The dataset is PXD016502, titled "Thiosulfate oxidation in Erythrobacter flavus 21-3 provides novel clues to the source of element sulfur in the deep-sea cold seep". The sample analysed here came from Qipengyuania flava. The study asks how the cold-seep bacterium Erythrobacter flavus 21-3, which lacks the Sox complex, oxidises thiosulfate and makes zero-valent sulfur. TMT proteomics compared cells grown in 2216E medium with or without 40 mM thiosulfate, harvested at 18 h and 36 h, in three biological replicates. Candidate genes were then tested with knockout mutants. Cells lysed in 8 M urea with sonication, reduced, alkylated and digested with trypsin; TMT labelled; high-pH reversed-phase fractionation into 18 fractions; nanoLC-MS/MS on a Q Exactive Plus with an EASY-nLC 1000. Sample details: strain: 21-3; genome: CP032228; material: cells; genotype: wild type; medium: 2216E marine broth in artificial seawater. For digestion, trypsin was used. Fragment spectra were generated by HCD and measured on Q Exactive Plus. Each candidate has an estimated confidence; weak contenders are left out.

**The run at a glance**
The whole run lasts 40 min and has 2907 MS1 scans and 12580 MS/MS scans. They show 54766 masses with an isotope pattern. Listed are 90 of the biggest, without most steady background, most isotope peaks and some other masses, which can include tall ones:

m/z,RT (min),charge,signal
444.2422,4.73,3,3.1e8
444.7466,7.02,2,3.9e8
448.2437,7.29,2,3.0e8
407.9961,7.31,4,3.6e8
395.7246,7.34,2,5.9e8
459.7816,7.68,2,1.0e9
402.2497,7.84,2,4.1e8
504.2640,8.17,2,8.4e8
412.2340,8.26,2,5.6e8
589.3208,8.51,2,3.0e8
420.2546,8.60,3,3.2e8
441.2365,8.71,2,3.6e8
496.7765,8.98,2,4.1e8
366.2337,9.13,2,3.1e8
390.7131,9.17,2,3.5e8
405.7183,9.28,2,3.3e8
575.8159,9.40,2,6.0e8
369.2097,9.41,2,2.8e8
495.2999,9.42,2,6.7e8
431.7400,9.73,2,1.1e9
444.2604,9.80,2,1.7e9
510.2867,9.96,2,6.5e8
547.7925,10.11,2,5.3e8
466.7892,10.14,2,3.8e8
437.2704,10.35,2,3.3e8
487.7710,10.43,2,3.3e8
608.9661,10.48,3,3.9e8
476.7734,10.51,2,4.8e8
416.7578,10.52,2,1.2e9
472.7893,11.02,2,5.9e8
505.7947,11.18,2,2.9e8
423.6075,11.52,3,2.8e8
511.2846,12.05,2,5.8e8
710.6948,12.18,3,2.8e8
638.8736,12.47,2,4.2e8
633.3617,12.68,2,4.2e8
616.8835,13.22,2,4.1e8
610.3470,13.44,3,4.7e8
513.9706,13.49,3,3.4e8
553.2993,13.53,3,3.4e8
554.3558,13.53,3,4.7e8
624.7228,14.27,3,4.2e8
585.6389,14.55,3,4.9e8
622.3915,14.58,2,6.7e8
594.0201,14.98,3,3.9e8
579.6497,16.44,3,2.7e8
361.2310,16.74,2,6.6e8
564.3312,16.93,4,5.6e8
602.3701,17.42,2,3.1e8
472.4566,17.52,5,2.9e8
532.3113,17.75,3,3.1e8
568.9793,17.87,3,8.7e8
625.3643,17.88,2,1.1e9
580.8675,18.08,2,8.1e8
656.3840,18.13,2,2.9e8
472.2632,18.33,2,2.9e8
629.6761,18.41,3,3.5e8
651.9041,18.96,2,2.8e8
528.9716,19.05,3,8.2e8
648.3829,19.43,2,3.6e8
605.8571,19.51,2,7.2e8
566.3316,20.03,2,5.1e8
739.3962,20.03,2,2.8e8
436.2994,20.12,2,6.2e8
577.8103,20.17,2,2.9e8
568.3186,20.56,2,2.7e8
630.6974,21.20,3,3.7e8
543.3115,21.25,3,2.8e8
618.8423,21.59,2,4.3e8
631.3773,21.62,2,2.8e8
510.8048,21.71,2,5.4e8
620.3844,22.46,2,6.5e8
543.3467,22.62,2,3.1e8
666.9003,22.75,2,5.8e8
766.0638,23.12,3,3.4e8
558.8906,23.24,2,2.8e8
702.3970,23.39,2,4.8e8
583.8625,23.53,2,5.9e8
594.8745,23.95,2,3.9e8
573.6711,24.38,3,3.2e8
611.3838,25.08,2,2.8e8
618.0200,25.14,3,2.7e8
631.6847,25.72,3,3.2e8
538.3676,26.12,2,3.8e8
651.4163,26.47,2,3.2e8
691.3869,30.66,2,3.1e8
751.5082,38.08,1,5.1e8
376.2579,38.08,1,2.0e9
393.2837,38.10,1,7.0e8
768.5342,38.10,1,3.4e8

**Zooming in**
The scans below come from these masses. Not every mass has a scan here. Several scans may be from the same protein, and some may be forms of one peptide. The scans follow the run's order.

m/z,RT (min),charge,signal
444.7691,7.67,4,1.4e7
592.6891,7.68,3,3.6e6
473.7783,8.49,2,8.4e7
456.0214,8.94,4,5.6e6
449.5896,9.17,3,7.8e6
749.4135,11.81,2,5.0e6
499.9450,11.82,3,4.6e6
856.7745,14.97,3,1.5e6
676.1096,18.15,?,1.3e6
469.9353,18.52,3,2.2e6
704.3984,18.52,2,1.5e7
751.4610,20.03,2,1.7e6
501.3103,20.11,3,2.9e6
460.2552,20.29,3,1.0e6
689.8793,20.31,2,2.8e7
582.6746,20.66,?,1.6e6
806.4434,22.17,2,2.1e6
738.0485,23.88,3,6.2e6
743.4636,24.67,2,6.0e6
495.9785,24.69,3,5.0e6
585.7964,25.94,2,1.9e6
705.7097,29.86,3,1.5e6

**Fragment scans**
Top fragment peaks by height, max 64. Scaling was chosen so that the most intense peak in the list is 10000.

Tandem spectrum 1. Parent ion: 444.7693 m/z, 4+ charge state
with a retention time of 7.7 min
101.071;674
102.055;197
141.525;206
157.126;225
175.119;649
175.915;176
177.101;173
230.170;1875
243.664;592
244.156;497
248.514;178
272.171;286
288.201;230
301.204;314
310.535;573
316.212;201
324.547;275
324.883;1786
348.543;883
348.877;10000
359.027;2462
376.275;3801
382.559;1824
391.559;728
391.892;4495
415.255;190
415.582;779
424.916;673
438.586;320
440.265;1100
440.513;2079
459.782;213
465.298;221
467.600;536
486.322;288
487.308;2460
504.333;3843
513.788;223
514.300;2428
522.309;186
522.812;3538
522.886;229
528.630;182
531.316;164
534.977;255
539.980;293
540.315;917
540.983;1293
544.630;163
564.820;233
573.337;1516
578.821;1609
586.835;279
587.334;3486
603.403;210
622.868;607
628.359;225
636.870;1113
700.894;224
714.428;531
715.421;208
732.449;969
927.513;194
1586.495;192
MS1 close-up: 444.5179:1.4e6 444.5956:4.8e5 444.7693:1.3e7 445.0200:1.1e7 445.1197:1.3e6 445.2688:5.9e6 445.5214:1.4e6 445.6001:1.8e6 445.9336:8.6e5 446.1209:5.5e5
Sequence: (tmt)-K(tmt)RGEDEVQK(tmt) [99%]
Source protein: Ribosome-recycling factor (frr, A0A5P6NDQ2, Qipengyuania flava)
Annotated peaks:
101.07,immonium Q
102.06,immonium E
230.17,cleaved tag
244.16,y2-NH3++
248.51,b2+++
310.54,b4+++
348.88,b5+++
376.28,y1
391.89,b6+++
424.92,b7+++
440.27,parent-H2O++++
440.51,parent-NH3++++
465.30,b4++
467.60,b8+++
486.32,y2-H2O
487.31,y2-NH3
504.33,y2
514.30,b5-NH3++
522.81,b5++
578.82,b6-NH3++
587.33,b6++
603.40,y3
628.36,b7-NH3++
636.87,b7++
700.89,b8++
714.43,y4-H2O
715.42,y4-NH3
732.45,y4

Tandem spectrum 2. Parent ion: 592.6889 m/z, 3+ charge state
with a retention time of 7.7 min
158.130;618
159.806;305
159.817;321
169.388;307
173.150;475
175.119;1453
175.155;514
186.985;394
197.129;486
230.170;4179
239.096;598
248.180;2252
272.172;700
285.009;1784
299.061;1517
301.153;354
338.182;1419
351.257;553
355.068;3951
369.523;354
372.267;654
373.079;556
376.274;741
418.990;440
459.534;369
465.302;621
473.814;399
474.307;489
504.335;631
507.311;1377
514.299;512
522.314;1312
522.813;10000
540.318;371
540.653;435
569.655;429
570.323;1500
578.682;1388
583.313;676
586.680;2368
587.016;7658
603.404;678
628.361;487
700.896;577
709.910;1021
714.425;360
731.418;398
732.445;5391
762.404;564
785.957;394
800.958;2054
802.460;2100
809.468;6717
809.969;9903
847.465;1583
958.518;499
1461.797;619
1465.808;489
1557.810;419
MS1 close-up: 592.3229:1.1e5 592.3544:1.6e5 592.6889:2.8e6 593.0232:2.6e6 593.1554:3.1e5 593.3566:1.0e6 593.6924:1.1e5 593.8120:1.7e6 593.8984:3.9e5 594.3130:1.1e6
Same neutral mass as scan 1, at another charge and at about the same time. The peaks in common include scan 1's b4++, b5++, b8++, y1, y2, y3 and y4.
Sequence: (tmt)-K(tmt)RGEDEVQK(tmt) [99%]
Source protein: Ribosome-recycling factor (frr, A0A5P6NDQ2, Qipengyuania flava)
Annotated peaks:
230.17,cleaved tag
372.27,b2++
376.27,y1
465.30,b4++
504.34,y2
514.30,b5-NH3++
522.81,b5++
586.68,parent-H2O+++
587.02,parent-NH3+++
603.40,y3
628.36,b7-NH3++
700.90,b8++
714.43,y4-H2O
732.45,y4
847.47,y5

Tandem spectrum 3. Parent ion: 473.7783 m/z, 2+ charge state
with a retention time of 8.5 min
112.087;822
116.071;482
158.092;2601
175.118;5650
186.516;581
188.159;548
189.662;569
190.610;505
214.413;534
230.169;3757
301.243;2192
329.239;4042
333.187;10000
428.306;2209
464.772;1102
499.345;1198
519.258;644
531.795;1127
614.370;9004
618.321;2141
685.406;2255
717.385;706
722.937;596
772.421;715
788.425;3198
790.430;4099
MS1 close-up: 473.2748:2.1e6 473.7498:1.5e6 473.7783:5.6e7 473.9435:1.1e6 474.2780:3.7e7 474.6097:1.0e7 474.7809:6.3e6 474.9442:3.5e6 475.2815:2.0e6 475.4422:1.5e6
Sequence: (tmt)-VVADASR [99%]
Source protein: Protein-export protein SecB (secB, A0A222EZB7, Qipengyuania flava)
Annotated peaks:
112.09,immonium R-NH3
158.09,y1-NH3
175.12,y1
230.17,cleaved tag
301.24,a1
329.24,b1
333.19,y3
428.31,b2
464.77,parent-H2O++
499.35,b3
519.26,y5
614.37,b4
618.32,y6
685.41,b5

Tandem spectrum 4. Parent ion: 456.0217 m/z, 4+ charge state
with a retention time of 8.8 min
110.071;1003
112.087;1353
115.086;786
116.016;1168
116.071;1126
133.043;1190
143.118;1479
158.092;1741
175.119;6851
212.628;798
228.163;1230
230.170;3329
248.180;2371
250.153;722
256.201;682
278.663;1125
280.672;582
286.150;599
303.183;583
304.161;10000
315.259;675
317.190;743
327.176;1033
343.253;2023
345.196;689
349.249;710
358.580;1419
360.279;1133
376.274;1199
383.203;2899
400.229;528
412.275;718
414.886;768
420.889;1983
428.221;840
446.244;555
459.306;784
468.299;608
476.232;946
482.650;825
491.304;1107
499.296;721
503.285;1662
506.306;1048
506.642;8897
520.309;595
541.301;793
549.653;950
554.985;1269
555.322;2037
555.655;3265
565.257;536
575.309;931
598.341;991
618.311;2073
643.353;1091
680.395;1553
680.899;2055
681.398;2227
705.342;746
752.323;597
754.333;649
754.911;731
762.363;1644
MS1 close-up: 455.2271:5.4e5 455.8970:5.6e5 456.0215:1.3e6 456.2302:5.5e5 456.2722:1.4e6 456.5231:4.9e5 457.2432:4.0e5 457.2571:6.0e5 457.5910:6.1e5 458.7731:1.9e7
Sequence: (tmt)-K(tmt)K(tmt)EISEDER [25%]
Source protein: Ribosome-recycling factor (frr, A0A5P6NDQ2, Qipengyuania flava), if the peptide is right
Annotated peaks:
112.09,immonium R-NH3
158.09,y1-NH3
175.12,y1
230.17,cleaved tag
286.15,y2-H2O
304.16,y2
358.58,b3+++
468.30,b6+++
506.64,b7+++
549.65,b8+++

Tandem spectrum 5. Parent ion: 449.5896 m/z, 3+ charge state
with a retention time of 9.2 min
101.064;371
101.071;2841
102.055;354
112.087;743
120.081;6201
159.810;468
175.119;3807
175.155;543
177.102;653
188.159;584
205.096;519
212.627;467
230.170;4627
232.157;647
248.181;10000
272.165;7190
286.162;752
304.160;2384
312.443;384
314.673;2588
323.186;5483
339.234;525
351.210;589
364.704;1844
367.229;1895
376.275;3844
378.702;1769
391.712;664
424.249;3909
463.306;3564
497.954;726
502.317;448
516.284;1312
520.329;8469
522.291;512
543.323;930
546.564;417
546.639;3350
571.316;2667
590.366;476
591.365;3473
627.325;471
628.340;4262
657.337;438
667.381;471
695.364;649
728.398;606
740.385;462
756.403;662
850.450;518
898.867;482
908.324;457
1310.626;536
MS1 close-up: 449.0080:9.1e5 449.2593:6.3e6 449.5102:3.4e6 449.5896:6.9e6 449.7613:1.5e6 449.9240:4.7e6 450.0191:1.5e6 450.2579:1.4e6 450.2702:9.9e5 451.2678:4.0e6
Sequence: (tmt)-HGFGQAGSK(tmt) [99%]
Source protein: Pyruvate kinase (pyk, A0A5P6N7N1, Qipengyuania flava)
Annotated peaks:
101.07,immonium Q
120.08,immonium F
177.10,internal GF-CO
205.10,internal GF
212.63,b2++
230.17,cleaved tag
232.16,y2++
286.16,b3++
314.67,b4++
339.23,a1
351.21,y5-H2O++
367.23,b1
376.28,y1
378.70,b5++
424.25,b2
463.31,y2
502.32,y3-H2O
520.33,y3
543.32,a3
571.32,b3
591.37,y4
628.34,b4
728.40,a5
756.40,b5

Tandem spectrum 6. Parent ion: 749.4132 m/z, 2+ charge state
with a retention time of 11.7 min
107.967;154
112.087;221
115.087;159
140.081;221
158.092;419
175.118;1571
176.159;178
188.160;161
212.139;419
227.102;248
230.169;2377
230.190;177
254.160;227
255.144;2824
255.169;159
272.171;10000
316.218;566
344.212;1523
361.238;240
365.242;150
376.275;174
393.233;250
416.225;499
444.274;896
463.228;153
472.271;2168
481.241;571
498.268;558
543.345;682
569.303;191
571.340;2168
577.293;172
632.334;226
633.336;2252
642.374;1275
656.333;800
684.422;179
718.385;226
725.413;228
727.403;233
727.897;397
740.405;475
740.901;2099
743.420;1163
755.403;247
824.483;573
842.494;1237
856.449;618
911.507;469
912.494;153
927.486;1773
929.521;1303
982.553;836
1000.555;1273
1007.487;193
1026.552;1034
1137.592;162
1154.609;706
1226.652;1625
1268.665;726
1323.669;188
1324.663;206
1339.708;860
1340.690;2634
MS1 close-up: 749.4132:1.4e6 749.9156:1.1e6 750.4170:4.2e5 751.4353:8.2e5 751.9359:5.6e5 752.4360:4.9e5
Sequence: (tmt)-NQVATVSAPEPR [99%]
Source protein: Ribosome-recycling factor (frr, A0A5P6NDQ2, Qipengyuania flava)
Annotated peaks:
112.09,immonium R-NH3
158.09,y1-NH3
175.12,y1
227.10,internal PE
230.17,cleaved tag
254.16,y2-H2O
255.14,y2-NH3
272.17,y2
316.22,a1
344.21,b1
444.27,a2
472.27,b2
481.24,y4-NH3
498.27,y4
543.35,a3
569.30,y5
571.34,b3
642.37,b4
656.33,y6
725.41,b5-H2O
740.41,parent-H2O++
740.90,parent-NH3++
743.42,b5
755.40,y7
824.48,b6-H2O
842.49,b6
856.45,y8
911.51,b7-H2O
912.49,b7-NH3
927.49,y9
929.52,b7
982.55,b8-H2O
1000.56,b8
1026.55,y10
1137.59,y11-NH3
1154.61,y11
1226.65,b10

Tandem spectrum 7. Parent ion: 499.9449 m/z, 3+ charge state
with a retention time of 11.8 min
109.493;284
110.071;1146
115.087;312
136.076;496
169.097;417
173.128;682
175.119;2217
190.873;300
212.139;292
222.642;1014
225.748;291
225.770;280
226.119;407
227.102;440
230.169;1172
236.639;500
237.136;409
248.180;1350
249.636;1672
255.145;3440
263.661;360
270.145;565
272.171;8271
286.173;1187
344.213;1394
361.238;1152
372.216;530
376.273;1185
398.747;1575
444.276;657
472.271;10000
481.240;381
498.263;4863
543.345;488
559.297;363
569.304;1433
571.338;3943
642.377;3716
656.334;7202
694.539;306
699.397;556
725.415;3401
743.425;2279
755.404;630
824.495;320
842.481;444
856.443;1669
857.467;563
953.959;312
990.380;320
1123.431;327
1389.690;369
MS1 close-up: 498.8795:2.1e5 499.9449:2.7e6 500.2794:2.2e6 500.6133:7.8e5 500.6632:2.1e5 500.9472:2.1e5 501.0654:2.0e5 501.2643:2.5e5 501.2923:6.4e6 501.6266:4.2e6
Same neutral mass as scan 6, in a different charge state and at about the same time. The peaks in common include that scan's b6, y1, y2, y4, y5, y6, y7 and y8.
Sequence: (tmt)-NQVATVSAPEPR [99%]
Source protein: Ribosome-recycling factor (frr, A0A5P6NDQ2, Qipengyuania flava)
Annotated peaks:
169.10,internal AP
175.12,y1
227.10,internal PE
230.17,cleaved tag
249.64,y4++
255.15,y2-NH3
272.17,y2
344.21,b1
444.28,a2
472.27,b2
481.24,y4-NH3
498.26,y4
543.35,a3
569.30,y5
571.34,b3
642.38,b4
656.33,y6
725.42,b5-H2O
743.43,b5
755.40,y7
842.48,b6
856.44,y8

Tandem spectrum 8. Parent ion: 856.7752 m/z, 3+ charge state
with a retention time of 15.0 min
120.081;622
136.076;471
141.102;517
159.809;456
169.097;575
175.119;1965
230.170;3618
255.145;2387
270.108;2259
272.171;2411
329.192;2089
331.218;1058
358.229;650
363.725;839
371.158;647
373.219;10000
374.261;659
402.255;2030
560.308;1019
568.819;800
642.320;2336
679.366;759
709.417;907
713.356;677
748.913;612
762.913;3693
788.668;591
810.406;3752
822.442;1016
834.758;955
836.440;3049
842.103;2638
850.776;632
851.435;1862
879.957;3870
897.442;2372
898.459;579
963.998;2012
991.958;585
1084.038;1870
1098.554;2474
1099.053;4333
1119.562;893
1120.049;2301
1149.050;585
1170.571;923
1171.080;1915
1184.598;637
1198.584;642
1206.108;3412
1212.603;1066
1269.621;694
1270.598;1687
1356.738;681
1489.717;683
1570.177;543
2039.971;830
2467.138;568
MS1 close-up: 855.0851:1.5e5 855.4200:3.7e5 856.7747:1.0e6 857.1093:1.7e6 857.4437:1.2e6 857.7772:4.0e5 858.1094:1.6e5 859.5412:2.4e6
Sequence: (tmt)-TAPARPQQGYGPAFSPAPGDTPR [99%]
Source protein: TonB C-terminal domain-containing protein (EKJ_00230, A0A3T1CDY2, Qipengyuania flava)
Annotated peaks:
120.08,immonium F
136.08,immonium Y
141.10,internal AP-CO
169.10,internal AP
175.12,y1
230.17,cleaved tag
255.15,y2-NH3
270.11,internal PGD
272.17,y2
331.22,b1
363.73,b5++
371.16,internal PGDT
373.22,y3
374.26,a2
402.26,b2
560.31,b9-NH3++
568.82,b9++
642.32,y6
709.42,b5-NH3
713.36,y7
762.91,b13++
810.41,y8
836.44,b14++
850.78,parent-H2O+++
879.96,b15++
897.44,y9
964.00,b17++
1084.04,y21++
1098.55,b20++
1099.05,b20++ isotope
1119.56,y22++
1212.60,y12
1269.62,y13
1356.74,b11
1489.72,y15

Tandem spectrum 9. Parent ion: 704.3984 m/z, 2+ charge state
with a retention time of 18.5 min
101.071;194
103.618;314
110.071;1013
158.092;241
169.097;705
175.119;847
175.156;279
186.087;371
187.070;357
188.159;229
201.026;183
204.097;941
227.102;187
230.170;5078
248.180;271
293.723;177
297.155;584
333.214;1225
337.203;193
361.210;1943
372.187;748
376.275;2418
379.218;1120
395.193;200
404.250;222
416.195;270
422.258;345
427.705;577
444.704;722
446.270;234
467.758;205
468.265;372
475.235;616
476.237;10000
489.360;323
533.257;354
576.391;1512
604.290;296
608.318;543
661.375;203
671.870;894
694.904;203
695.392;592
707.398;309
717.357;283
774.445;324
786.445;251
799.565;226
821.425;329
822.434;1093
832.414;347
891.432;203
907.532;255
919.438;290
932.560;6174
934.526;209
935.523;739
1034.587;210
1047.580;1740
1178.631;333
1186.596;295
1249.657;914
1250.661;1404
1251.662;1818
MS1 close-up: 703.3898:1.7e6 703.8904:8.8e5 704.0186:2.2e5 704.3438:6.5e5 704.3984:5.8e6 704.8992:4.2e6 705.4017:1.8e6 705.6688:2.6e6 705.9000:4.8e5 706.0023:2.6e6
Sequence: (tmt)-MN(deam)GAVESLK(tmt) [99%]
Source protein: Ribosome-recycling factor (frr, A0A5P6NDQ2, Qipengyuania flava)
Annotated peaks:
230.17,cleaved tag
333.21,a1
361.21,b1
376.28,y1
476.24,b2
489.36,y2
533.26,b3
576.39,y3
604.29,b4
695.39,parent-H2O++
832.41,b6
919.44,b7
932.56,y7
1047.58,y8

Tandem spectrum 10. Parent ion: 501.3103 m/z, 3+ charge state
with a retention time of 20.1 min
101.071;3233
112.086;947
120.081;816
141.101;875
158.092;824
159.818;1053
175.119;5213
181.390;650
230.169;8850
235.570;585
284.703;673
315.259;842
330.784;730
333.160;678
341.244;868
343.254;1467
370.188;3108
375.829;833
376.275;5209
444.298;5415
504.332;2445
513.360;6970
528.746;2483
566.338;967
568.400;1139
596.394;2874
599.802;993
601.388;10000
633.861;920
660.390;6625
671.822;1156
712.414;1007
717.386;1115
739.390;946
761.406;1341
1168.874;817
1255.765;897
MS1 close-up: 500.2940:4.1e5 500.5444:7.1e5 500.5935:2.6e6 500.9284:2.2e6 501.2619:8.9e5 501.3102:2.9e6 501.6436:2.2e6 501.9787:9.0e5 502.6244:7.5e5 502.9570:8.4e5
Sequence: (tmt)-LIGM(ox)IQPQK(tmt) [99%]
Source protein: ATP-dependent protease (D0Y83_04540, A0A222EXQ9, Qipengyuania flava)
Annotated peaks:
101.07,immonium Q
230.17,cleaved tag
315.26,a1
343.25,b1
376.28,y1
504.33,y2
513.36,b3
596.39,b4-CH4SO
601.39,y3
660.39,b4
712.41,y4-NH3

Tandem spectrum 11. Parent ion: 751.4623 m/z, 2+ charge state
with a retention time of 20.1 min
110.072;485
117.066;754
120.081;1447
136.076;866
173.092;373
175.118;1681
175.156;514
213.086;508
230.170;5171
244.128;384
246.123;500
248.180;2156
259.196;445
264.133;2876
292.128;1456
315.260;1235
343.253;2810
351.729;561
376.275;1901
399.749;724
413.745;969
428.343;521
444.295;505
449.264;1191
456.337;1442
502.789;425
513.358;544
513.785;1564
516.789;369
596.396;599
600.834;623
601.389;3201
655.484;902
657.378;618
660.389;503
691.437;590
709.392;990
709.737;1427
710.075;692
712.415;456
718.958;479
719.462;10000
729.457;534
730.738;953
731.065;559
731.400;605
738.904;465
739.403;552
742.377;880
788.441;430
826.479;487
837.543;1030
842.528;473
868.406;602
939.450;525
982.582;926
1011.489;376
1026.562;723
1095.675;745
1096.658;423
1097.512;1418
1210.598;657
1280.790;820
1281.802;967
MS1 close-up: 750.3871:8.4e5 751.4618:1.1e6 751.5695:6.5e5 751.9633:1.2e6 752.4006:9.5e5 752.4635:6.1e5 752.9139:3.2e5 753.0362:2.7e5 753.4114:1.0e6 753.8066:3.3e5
Same neutral mass as scan 10, at another charge and at about the same time. Recurring here: that scan's b1, b3, b4, y1 and y3.
Sequence: (tmt)-LIGM(ox)IQPQK(tmt) [99%]
Source protein: ATP-dependent protease (D0Y83_04540, A0A222EXQ9, Qipengyuania flava)
Annotated peaks:
230.17,cleaved tag
315.26,a1
343.25,b1
376.28,y1
428.34,a2
456.34,b2
513.36,b3
596.40,b4-CH4SO
601.39,y3
660.39,b4
712.42,y4-NH3
719.46,parent-CH4SO++
842.53,y5
982.58,y7-CH4SO
1095.68,y8-CH4SO

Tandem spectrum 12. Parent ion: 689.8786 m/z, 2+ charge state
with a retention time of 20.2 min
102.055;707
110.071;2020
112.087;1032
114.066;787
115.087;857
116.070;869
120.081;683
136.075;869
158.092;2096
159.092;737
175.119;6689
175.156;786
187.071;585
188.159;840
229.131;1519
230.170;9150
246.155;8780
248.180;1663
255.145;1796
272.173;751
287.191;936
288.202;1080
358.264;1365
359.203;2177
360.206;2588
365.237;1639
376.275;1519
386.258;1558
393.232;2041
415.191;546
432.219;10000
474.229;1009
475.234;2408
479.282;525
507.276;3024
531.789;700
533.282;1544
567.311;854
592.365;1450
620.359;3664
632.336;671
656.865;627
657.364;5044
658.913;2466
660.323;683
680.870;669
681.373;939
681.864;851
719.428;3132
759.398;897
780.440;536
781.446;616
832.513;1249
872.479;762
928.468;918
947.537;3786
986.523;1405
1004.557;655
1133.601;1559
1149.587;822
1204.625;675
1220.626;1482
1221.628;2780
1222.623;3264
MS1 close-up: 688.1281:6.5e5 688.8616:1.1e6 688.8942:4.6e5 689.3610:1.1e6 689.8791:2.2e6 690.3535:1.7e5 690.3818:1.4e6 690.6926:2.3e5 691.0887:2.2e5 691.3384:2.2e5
Sequence: (tmt)-YNIVLDGEAR [99%]
Source protein: ATP-dependent protease (D0Y83_04540, A0A222EXQ9, Qipengyuania flava)
Annotated peaks:
102.06,immonium E
112.09,immonium R-NH3
136.08,immonium Y
158.09,y1-NH3
175.12,y1
187.07,internal GE
229.13,y2-NH3
230.17,cleaved tag
246.16,y2
365.24,a1
393.23,b1
415.19,y4-NH3
432.22,y4
479.28,a2
507.28,b2
592.37,a3
620.36,b3
660.32,y6
680.87,parent-H2O++
681.37,parent-H2O++ isotope
719.43,b4
759.40,y7
832.51,b5
872.48,y8
947.54,b6
986.52,y9
1004.56,b7
1133.60,b8

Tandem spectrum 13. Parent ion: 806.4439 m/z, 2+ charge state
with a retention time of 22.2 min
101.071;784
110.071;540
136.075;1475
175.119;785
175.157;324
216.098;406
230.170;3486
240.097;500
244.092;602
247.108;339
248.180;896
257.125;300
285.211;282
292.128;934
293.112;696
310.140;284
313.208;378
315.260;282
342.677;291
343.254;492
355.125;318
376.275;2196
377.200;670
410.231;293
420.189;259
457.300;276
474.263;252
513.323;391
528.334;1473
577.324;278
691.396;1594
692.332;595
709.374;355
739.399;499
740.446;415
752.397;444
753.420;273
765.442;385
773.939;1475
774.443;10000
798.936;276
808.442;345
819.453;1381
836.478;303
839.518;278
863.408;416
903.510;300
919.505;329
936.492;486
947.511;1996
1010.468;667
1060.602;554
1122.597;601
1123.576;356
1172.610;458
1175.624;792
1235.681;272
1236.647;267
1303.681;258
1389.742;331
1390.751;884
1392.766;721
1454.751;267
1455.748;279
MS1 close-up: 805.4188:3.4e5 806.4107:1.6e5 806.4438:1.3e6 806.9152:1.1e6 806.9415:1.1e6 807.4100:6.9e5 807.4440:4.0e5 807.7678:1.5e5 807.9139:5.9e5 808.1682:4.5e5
Sequence: (tmt)-M(ox)LSVQVW(diox)DK(tmt) [40%]
Source protein: Ribosome-recycling factor (frr, A0A5P6NDQ2, Qipengyuania flava), if the peptide is right
Annotated peaks:
101.07,immonium Q
230.17,cleaved tag
376.28,y1
377.20,b1
513.32,b3-CH4SO
577.32,b3
692.33,y3-NH3
709.37,y3
740.45,b5-CH4SO
774.44,parent-CH4SO++
808.44,y4
839.52,b6-CH4SO
903.51,b6
936.49,y5
1122.60,y7
1172.61,b8-CH4SO
1235.68,y8

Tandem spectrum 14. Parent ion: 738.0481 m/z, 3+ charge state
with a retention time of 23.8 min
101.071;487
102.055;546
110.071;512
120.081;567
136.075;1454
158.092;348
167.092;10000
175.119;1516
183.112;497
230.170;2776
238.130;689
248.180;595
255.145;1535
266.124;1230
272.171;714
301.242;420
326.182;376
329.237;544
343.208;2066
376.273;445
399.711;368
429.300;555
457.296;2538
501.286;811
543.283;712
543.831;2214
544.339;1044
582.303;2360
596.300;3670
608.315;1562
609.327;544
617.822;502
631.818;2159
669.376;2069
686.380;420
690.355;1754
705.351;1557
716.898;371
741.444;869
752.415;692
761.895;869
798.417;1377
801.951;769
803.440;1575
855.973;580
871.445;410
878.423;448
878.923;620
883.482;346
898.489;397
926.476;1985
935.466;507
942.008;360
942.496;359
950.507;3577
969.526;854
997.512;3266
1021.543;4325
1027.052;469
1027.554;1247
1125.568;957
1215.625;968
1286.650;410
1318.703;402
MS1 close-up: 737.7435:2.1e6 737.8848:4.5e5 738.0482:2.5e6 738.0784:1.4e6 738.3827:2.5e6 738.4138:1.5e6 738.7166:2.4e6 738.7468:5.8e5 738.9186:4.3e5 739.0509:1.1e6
Sequence: (tmt)-NLPDEQAH(cam)AFLFAEAPR [90%]
Source protein: Protein-export protein SecB (secB, A0A222EZB7, Qipengyuania flava)
Annotated peaks:
101.07,immonium Q
102.06,immonium E
110.07,immonium H
120.08,immonium F
158.09,y1-NH3
175.12,y1
230.17,cleaved tag
238.13,internal AH(cam)-CO
255.15,y2-NH3
266.12,internal AH(cam)
272.17,y2
326.18,y3-NH3
343.21,y3
429.30,a2
457.30,b2
543.28,y5
596.30,b8++
608.32,y10++
631.82,b9++
669.38,b4
690.36,y6
705.35,b10++
761.90,b11++
798.42,b5
803.44,y7
878.42,y15++
878.92,y15++ isotope
926.48,b6
935.47,b14++
950.51,y8
997.51,b7
1021.54,y9
1215.63,y10
1286.65,y11

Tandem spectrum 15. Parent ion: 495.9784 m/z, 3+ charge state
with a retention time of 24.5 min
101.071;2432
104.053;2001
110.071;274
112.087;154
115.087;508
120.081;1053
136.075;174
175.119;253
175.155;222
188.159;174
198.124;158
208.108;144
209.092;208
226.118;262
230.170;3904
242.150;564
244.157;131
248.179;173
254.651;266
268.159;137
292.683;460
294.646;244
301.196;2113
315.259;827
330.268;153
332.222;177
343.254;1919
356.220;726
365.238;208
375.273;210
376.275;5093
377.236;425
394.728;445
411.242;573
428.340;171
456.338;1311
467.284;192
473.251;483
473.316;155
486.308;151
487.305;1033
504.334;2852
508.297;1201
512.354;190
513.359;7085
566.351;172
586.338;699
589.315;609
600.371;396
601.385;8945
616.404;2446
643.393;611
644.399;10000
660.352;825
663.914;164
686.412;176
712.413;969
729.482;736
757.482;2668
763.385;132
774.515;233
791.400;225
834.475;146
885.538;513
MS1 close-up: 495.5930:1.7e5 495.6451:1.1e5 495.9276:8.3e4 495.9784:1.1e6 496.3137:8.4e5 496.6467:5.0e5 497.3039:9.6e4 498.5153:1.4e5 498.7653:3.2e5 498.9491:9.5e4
Against scan 10, the neutral mass is about 16.00 Da lighter. Shared peaks include scan 10's b1, b3, y1, y2 and y3. Moved by the same mass: that scan's b4 to 644.40.
Sequence: (tmt)-LIGMIQPQK(tmt) [99%]
Source protein: ATP-dependent protease (D0Y83_04540, A0A222EXQ9, Qipengyuania flava)
Annotated peaks:
101.07,immonium Q
104.05,immonium M
198.12,internal QP-CO
226.12,internal QP
230.17,cleaved tag
242.15,internal IQ
244.16,y2-NH3++
292.68,y3-NH3++
301.20,y3++
315.26,a1
343.25,b1
376.28,y1
428.34,a2
456.34,b2
487.31,y2-NH3
504.33,y2
513.36,b3
601.39,y3
616.40,a4
644.40,b4
712.41,y4-NH3
757.48,b5
885.54,b6

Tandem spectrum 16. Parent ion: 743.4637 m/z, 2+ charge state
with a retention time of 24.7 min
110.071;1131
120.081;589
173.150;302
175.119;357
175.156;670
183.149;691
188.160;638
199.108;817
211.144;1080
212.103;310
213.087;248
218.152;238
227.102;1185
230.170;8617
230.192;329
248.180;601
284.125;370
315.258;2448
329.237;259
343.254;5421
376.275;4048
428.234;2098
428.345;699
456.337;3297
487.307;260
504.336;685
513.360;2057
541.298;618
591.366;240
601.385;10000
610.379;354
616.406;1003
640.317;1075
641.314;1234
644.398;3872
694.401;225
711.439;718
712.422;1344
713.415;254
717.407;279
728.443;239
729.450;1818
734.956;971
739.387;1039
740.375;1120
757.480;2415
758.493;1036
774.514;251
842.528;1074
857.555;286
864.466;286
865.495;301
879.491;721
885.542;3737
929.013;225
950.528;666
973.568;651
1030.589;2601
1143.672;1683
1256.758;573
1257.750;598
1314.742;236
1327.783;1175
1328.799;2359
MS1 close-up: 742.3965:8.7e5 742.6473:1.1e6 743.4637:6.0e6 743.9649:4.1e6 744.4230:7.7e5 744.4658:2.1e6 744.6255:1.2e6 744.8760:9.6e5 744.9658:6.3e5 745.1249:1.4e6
The same neutral mass as scan 15, at another charge and at about the same time. Shared peaks include scan 15's b2, b3, b4, b5, b6, y1, y2 and y3.
Sequence: (tmt)-LIGMIQPQK(tmt) [99%]
Source protein: ATP-dependent protease (D0Y83_04540, A0A222EXQ9, Qipengyuania flava)
Annotated peaks:
230.17,cleaved tag
315.26,a1
343.25,b1
376.28,y1
428.35,a2
456.34,b2
487.31,y2-NH3
504.34,y2
513.36,b3
601.39,y3
616.41,a4
644.40,b4
711.44,y4-H2O
712.42,y4-NH3
729.45,y4
734.96,parent-NH3++
757.48,b5
842.53,y5
885.54,b6
973.57,y6
1030.59,y7
1143.67,y8

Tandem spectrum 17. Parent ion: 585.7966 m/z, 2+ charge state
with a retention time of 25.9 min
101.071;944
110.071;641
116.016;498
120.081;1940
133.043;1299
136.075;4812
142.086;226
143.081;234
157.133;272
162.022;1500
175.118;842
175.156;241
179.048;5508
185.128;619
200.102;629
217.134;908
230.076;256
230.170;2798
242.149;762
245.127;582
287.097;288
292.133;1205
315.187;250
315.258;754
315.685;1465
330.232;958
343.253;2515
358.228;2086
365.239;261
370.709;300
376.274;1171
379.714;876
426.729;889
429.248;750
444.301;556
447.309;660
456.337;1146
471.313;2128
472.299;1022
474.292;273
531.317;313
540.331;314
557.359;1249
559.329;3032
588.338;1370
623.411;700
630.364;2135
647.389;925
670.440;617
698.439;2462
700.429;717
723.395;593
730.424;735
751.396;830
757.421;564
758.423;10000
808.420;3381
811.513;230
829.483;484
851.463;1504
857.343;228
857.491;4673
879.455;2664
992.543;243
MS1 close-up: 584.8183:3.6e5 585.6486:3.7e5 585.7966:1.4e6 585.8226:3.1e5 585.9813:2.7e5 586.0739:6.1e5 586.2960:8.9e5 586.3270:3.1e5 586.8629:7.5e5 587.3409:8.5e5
Sequence: (tmt)-LMGGYGALC(cam) [99%]
Source protein: Pyruvate kinase (pyk, A0A5P6N7N1, Qipengyuania flava)
Annotated peaks:
133.04,immonium C(cam)
136.08,immonium Y
179.05,y1
230.17,cleaved tag
242.15,internal GAL
292.13,y2
315.26,a1
343.25,b1
474.29,b2
531.32,b3
588.34,b4
751.40,b5
808.42,b6
851.46,a7
879.46,b7
992.54,b8

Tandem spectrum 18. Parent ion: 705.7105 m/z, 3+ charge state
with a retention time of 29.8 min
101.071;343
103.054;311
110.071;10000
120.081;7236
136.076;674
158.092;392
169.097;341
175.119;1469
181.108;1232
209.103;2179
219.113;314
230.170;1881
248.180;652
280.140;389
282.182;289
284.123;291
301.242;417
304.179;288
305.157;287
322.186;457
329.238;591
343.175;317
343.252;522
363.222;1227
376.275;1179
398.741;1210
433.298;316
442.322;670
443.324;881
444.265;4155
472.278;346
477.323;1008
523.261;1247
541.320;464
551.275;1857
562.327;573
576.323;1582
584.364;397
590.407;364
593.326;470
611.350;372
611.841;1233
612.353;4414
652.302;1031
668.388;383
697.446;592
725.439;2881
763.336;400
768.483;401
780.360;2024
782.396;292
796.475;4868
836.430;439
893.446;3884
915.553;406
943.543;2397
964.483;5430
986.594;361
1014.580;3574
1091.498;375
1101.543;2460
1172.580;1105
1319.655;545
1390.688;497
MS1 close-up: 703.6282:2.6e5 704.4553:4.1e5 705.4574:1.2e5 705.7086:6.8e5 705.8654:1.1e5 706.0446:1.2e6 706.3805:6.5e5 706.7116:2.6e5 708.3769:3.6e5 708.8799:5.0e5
Sequence: (tmt)-VDPALAFAHALQESNFR [99%]
Source protein: Lytic transglycosylase (EKJ_18720, A0A3T1CJ41, Qipengyuania flava)
Annotated peaks:
101.07,immonium Q
110.07,immonium H
120.08,immonium F
158.09,y1-NH3
169.10,internal PA
175.12,y1
181.11,internal AH-CO
209.10,internal AH
219.11,internal AF
230.17,cleaved tag
280.14,internal AHA
282.18,internal PAL
284.12,internal DPA
301.24,a1
305.16,y2-NH3
322.19,y2
329.24,b1
444.27,b2
523.26,y4
541.32,b3
551.28,y9++
576.32,b9++
584.36,a4
611.84,b10++
612.35,b4
652.30,y5
668.39,b11++
697.45,a5
725.44,b5
763.34,y6-NH3
768.48,a6
780.36,y6
796.48,b6
836.43,y15++
893.45,y7
915.55,a7
943.54,b7
964.48,y8
1014.58,b8
1101.54,y9
1172.58,y10
1319.66,y11
1390.69,y12

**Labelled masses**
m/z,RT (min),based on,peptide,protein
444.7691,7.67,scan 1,(tmt)-K(tmt)RGEDEVQK(tmt),frr
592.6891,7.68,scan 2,(tmt)-K(tmt)RGEDEVQK(tmt),frr
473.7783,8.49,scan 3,(tmt)-VVADASR,secB
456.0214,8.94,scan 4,(tmt)-K(tmt)K(tmt)EISEDER (only a guess),"frr, if the peptide is right"
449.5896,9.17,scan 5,(tmt)-HGFGQAGSK(tmt),pyk
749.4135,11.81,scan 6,(tmt)-NQVATVSAPEPR,frr
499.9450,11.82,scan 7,(tmt)-NQVATVSAPEPR,frr
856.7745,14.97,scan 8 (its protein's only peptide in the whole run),(tmt)-TAPARPQQGYGPAFSPAPGDTPR,TonB C-terminal domain-containing protein (A0A3T1CDY2) (rests on one peptide)
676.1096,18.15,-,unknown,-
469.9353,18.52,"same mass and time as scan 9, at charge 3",(tmt)-MN(deam)GAVESLK(tmt),frr
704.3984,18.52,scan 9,(tmt)-MN(deam)GAVESLK(tmt),frr
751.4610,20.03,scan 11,(tmt)-LIGM(ox)IQPQK(tmt),ATP-dependent protease (A0A222EXQ9)
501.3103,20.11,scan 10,(tmt)-LIGM(ox)IQPQK(tmt),ATP-dependent protease (A0A222EXQ9)
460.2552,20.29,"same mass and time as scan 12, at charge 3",(tmt)-YNIVLDGEAR,ATP-dependent protease (A0A222EXQ9)
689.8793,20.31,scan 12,(tmt)-YNIVLDGEAR,ATP-dependent protease (A0A222EXQ9)
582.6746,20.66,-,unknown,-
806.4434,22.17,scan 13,(tmt)-M(ox)LSVQVW(diox)DK(tmt) (only a guess),"frr, if the peptide is right"
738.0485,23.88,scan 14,(tmt)-NLPDEQAH(cam)AFLFAEAPR,secB
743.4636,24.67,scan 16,(tmt)-LIGMIQPQK(tmt),ATP-dependent protease (A0A222EXQ9)
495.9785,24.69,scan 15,(tmt)-LIGMIQPQK(tmt),ATP-dependent protease (A0A222EXQ9)
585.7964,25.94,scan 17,(tmt)-LMGGYGALC(cam),pyk
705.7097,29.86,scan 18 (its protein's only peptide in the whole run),(tmt)-VDPALAFAHALQESNFR,Lytic transglycosylase (A0A3T1CJ41) (rests on one peptide)

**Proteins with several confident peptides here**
- Scans 1, 2, 6, 7 and 9: 3 peptides of Ribosome-recycling factor (frr, A0A5P6NDQ2, Qipengyuania flava). These scans cover residues 13-21, 52-63 and 154-162 of its 185 residues. Scans 4 and 13 may belong here too.
- Scans 3 and 14: 2 peptides of Protein-export protein SecB (secB, A0A222EZB7, Qipengyuania flava). These scans cover residues 105-121 and 130-136 of its 176 residues.
- Scans 5 and 17: 2 peptides of Pyruvate kinase (pyk, A0A5P6N7N1, Qipengyuania flava). These scans cover residues 217-225 and 449-457 of its 490 residues.
- Scans 10, 11, 12, 15 and 16: 2 peptides of ATP-dependent protease (D0Y83_04540, A0A222EXQ9, Qipengyuania flava). These scans cover residues 84-92 and 119-128 of its 244 residues.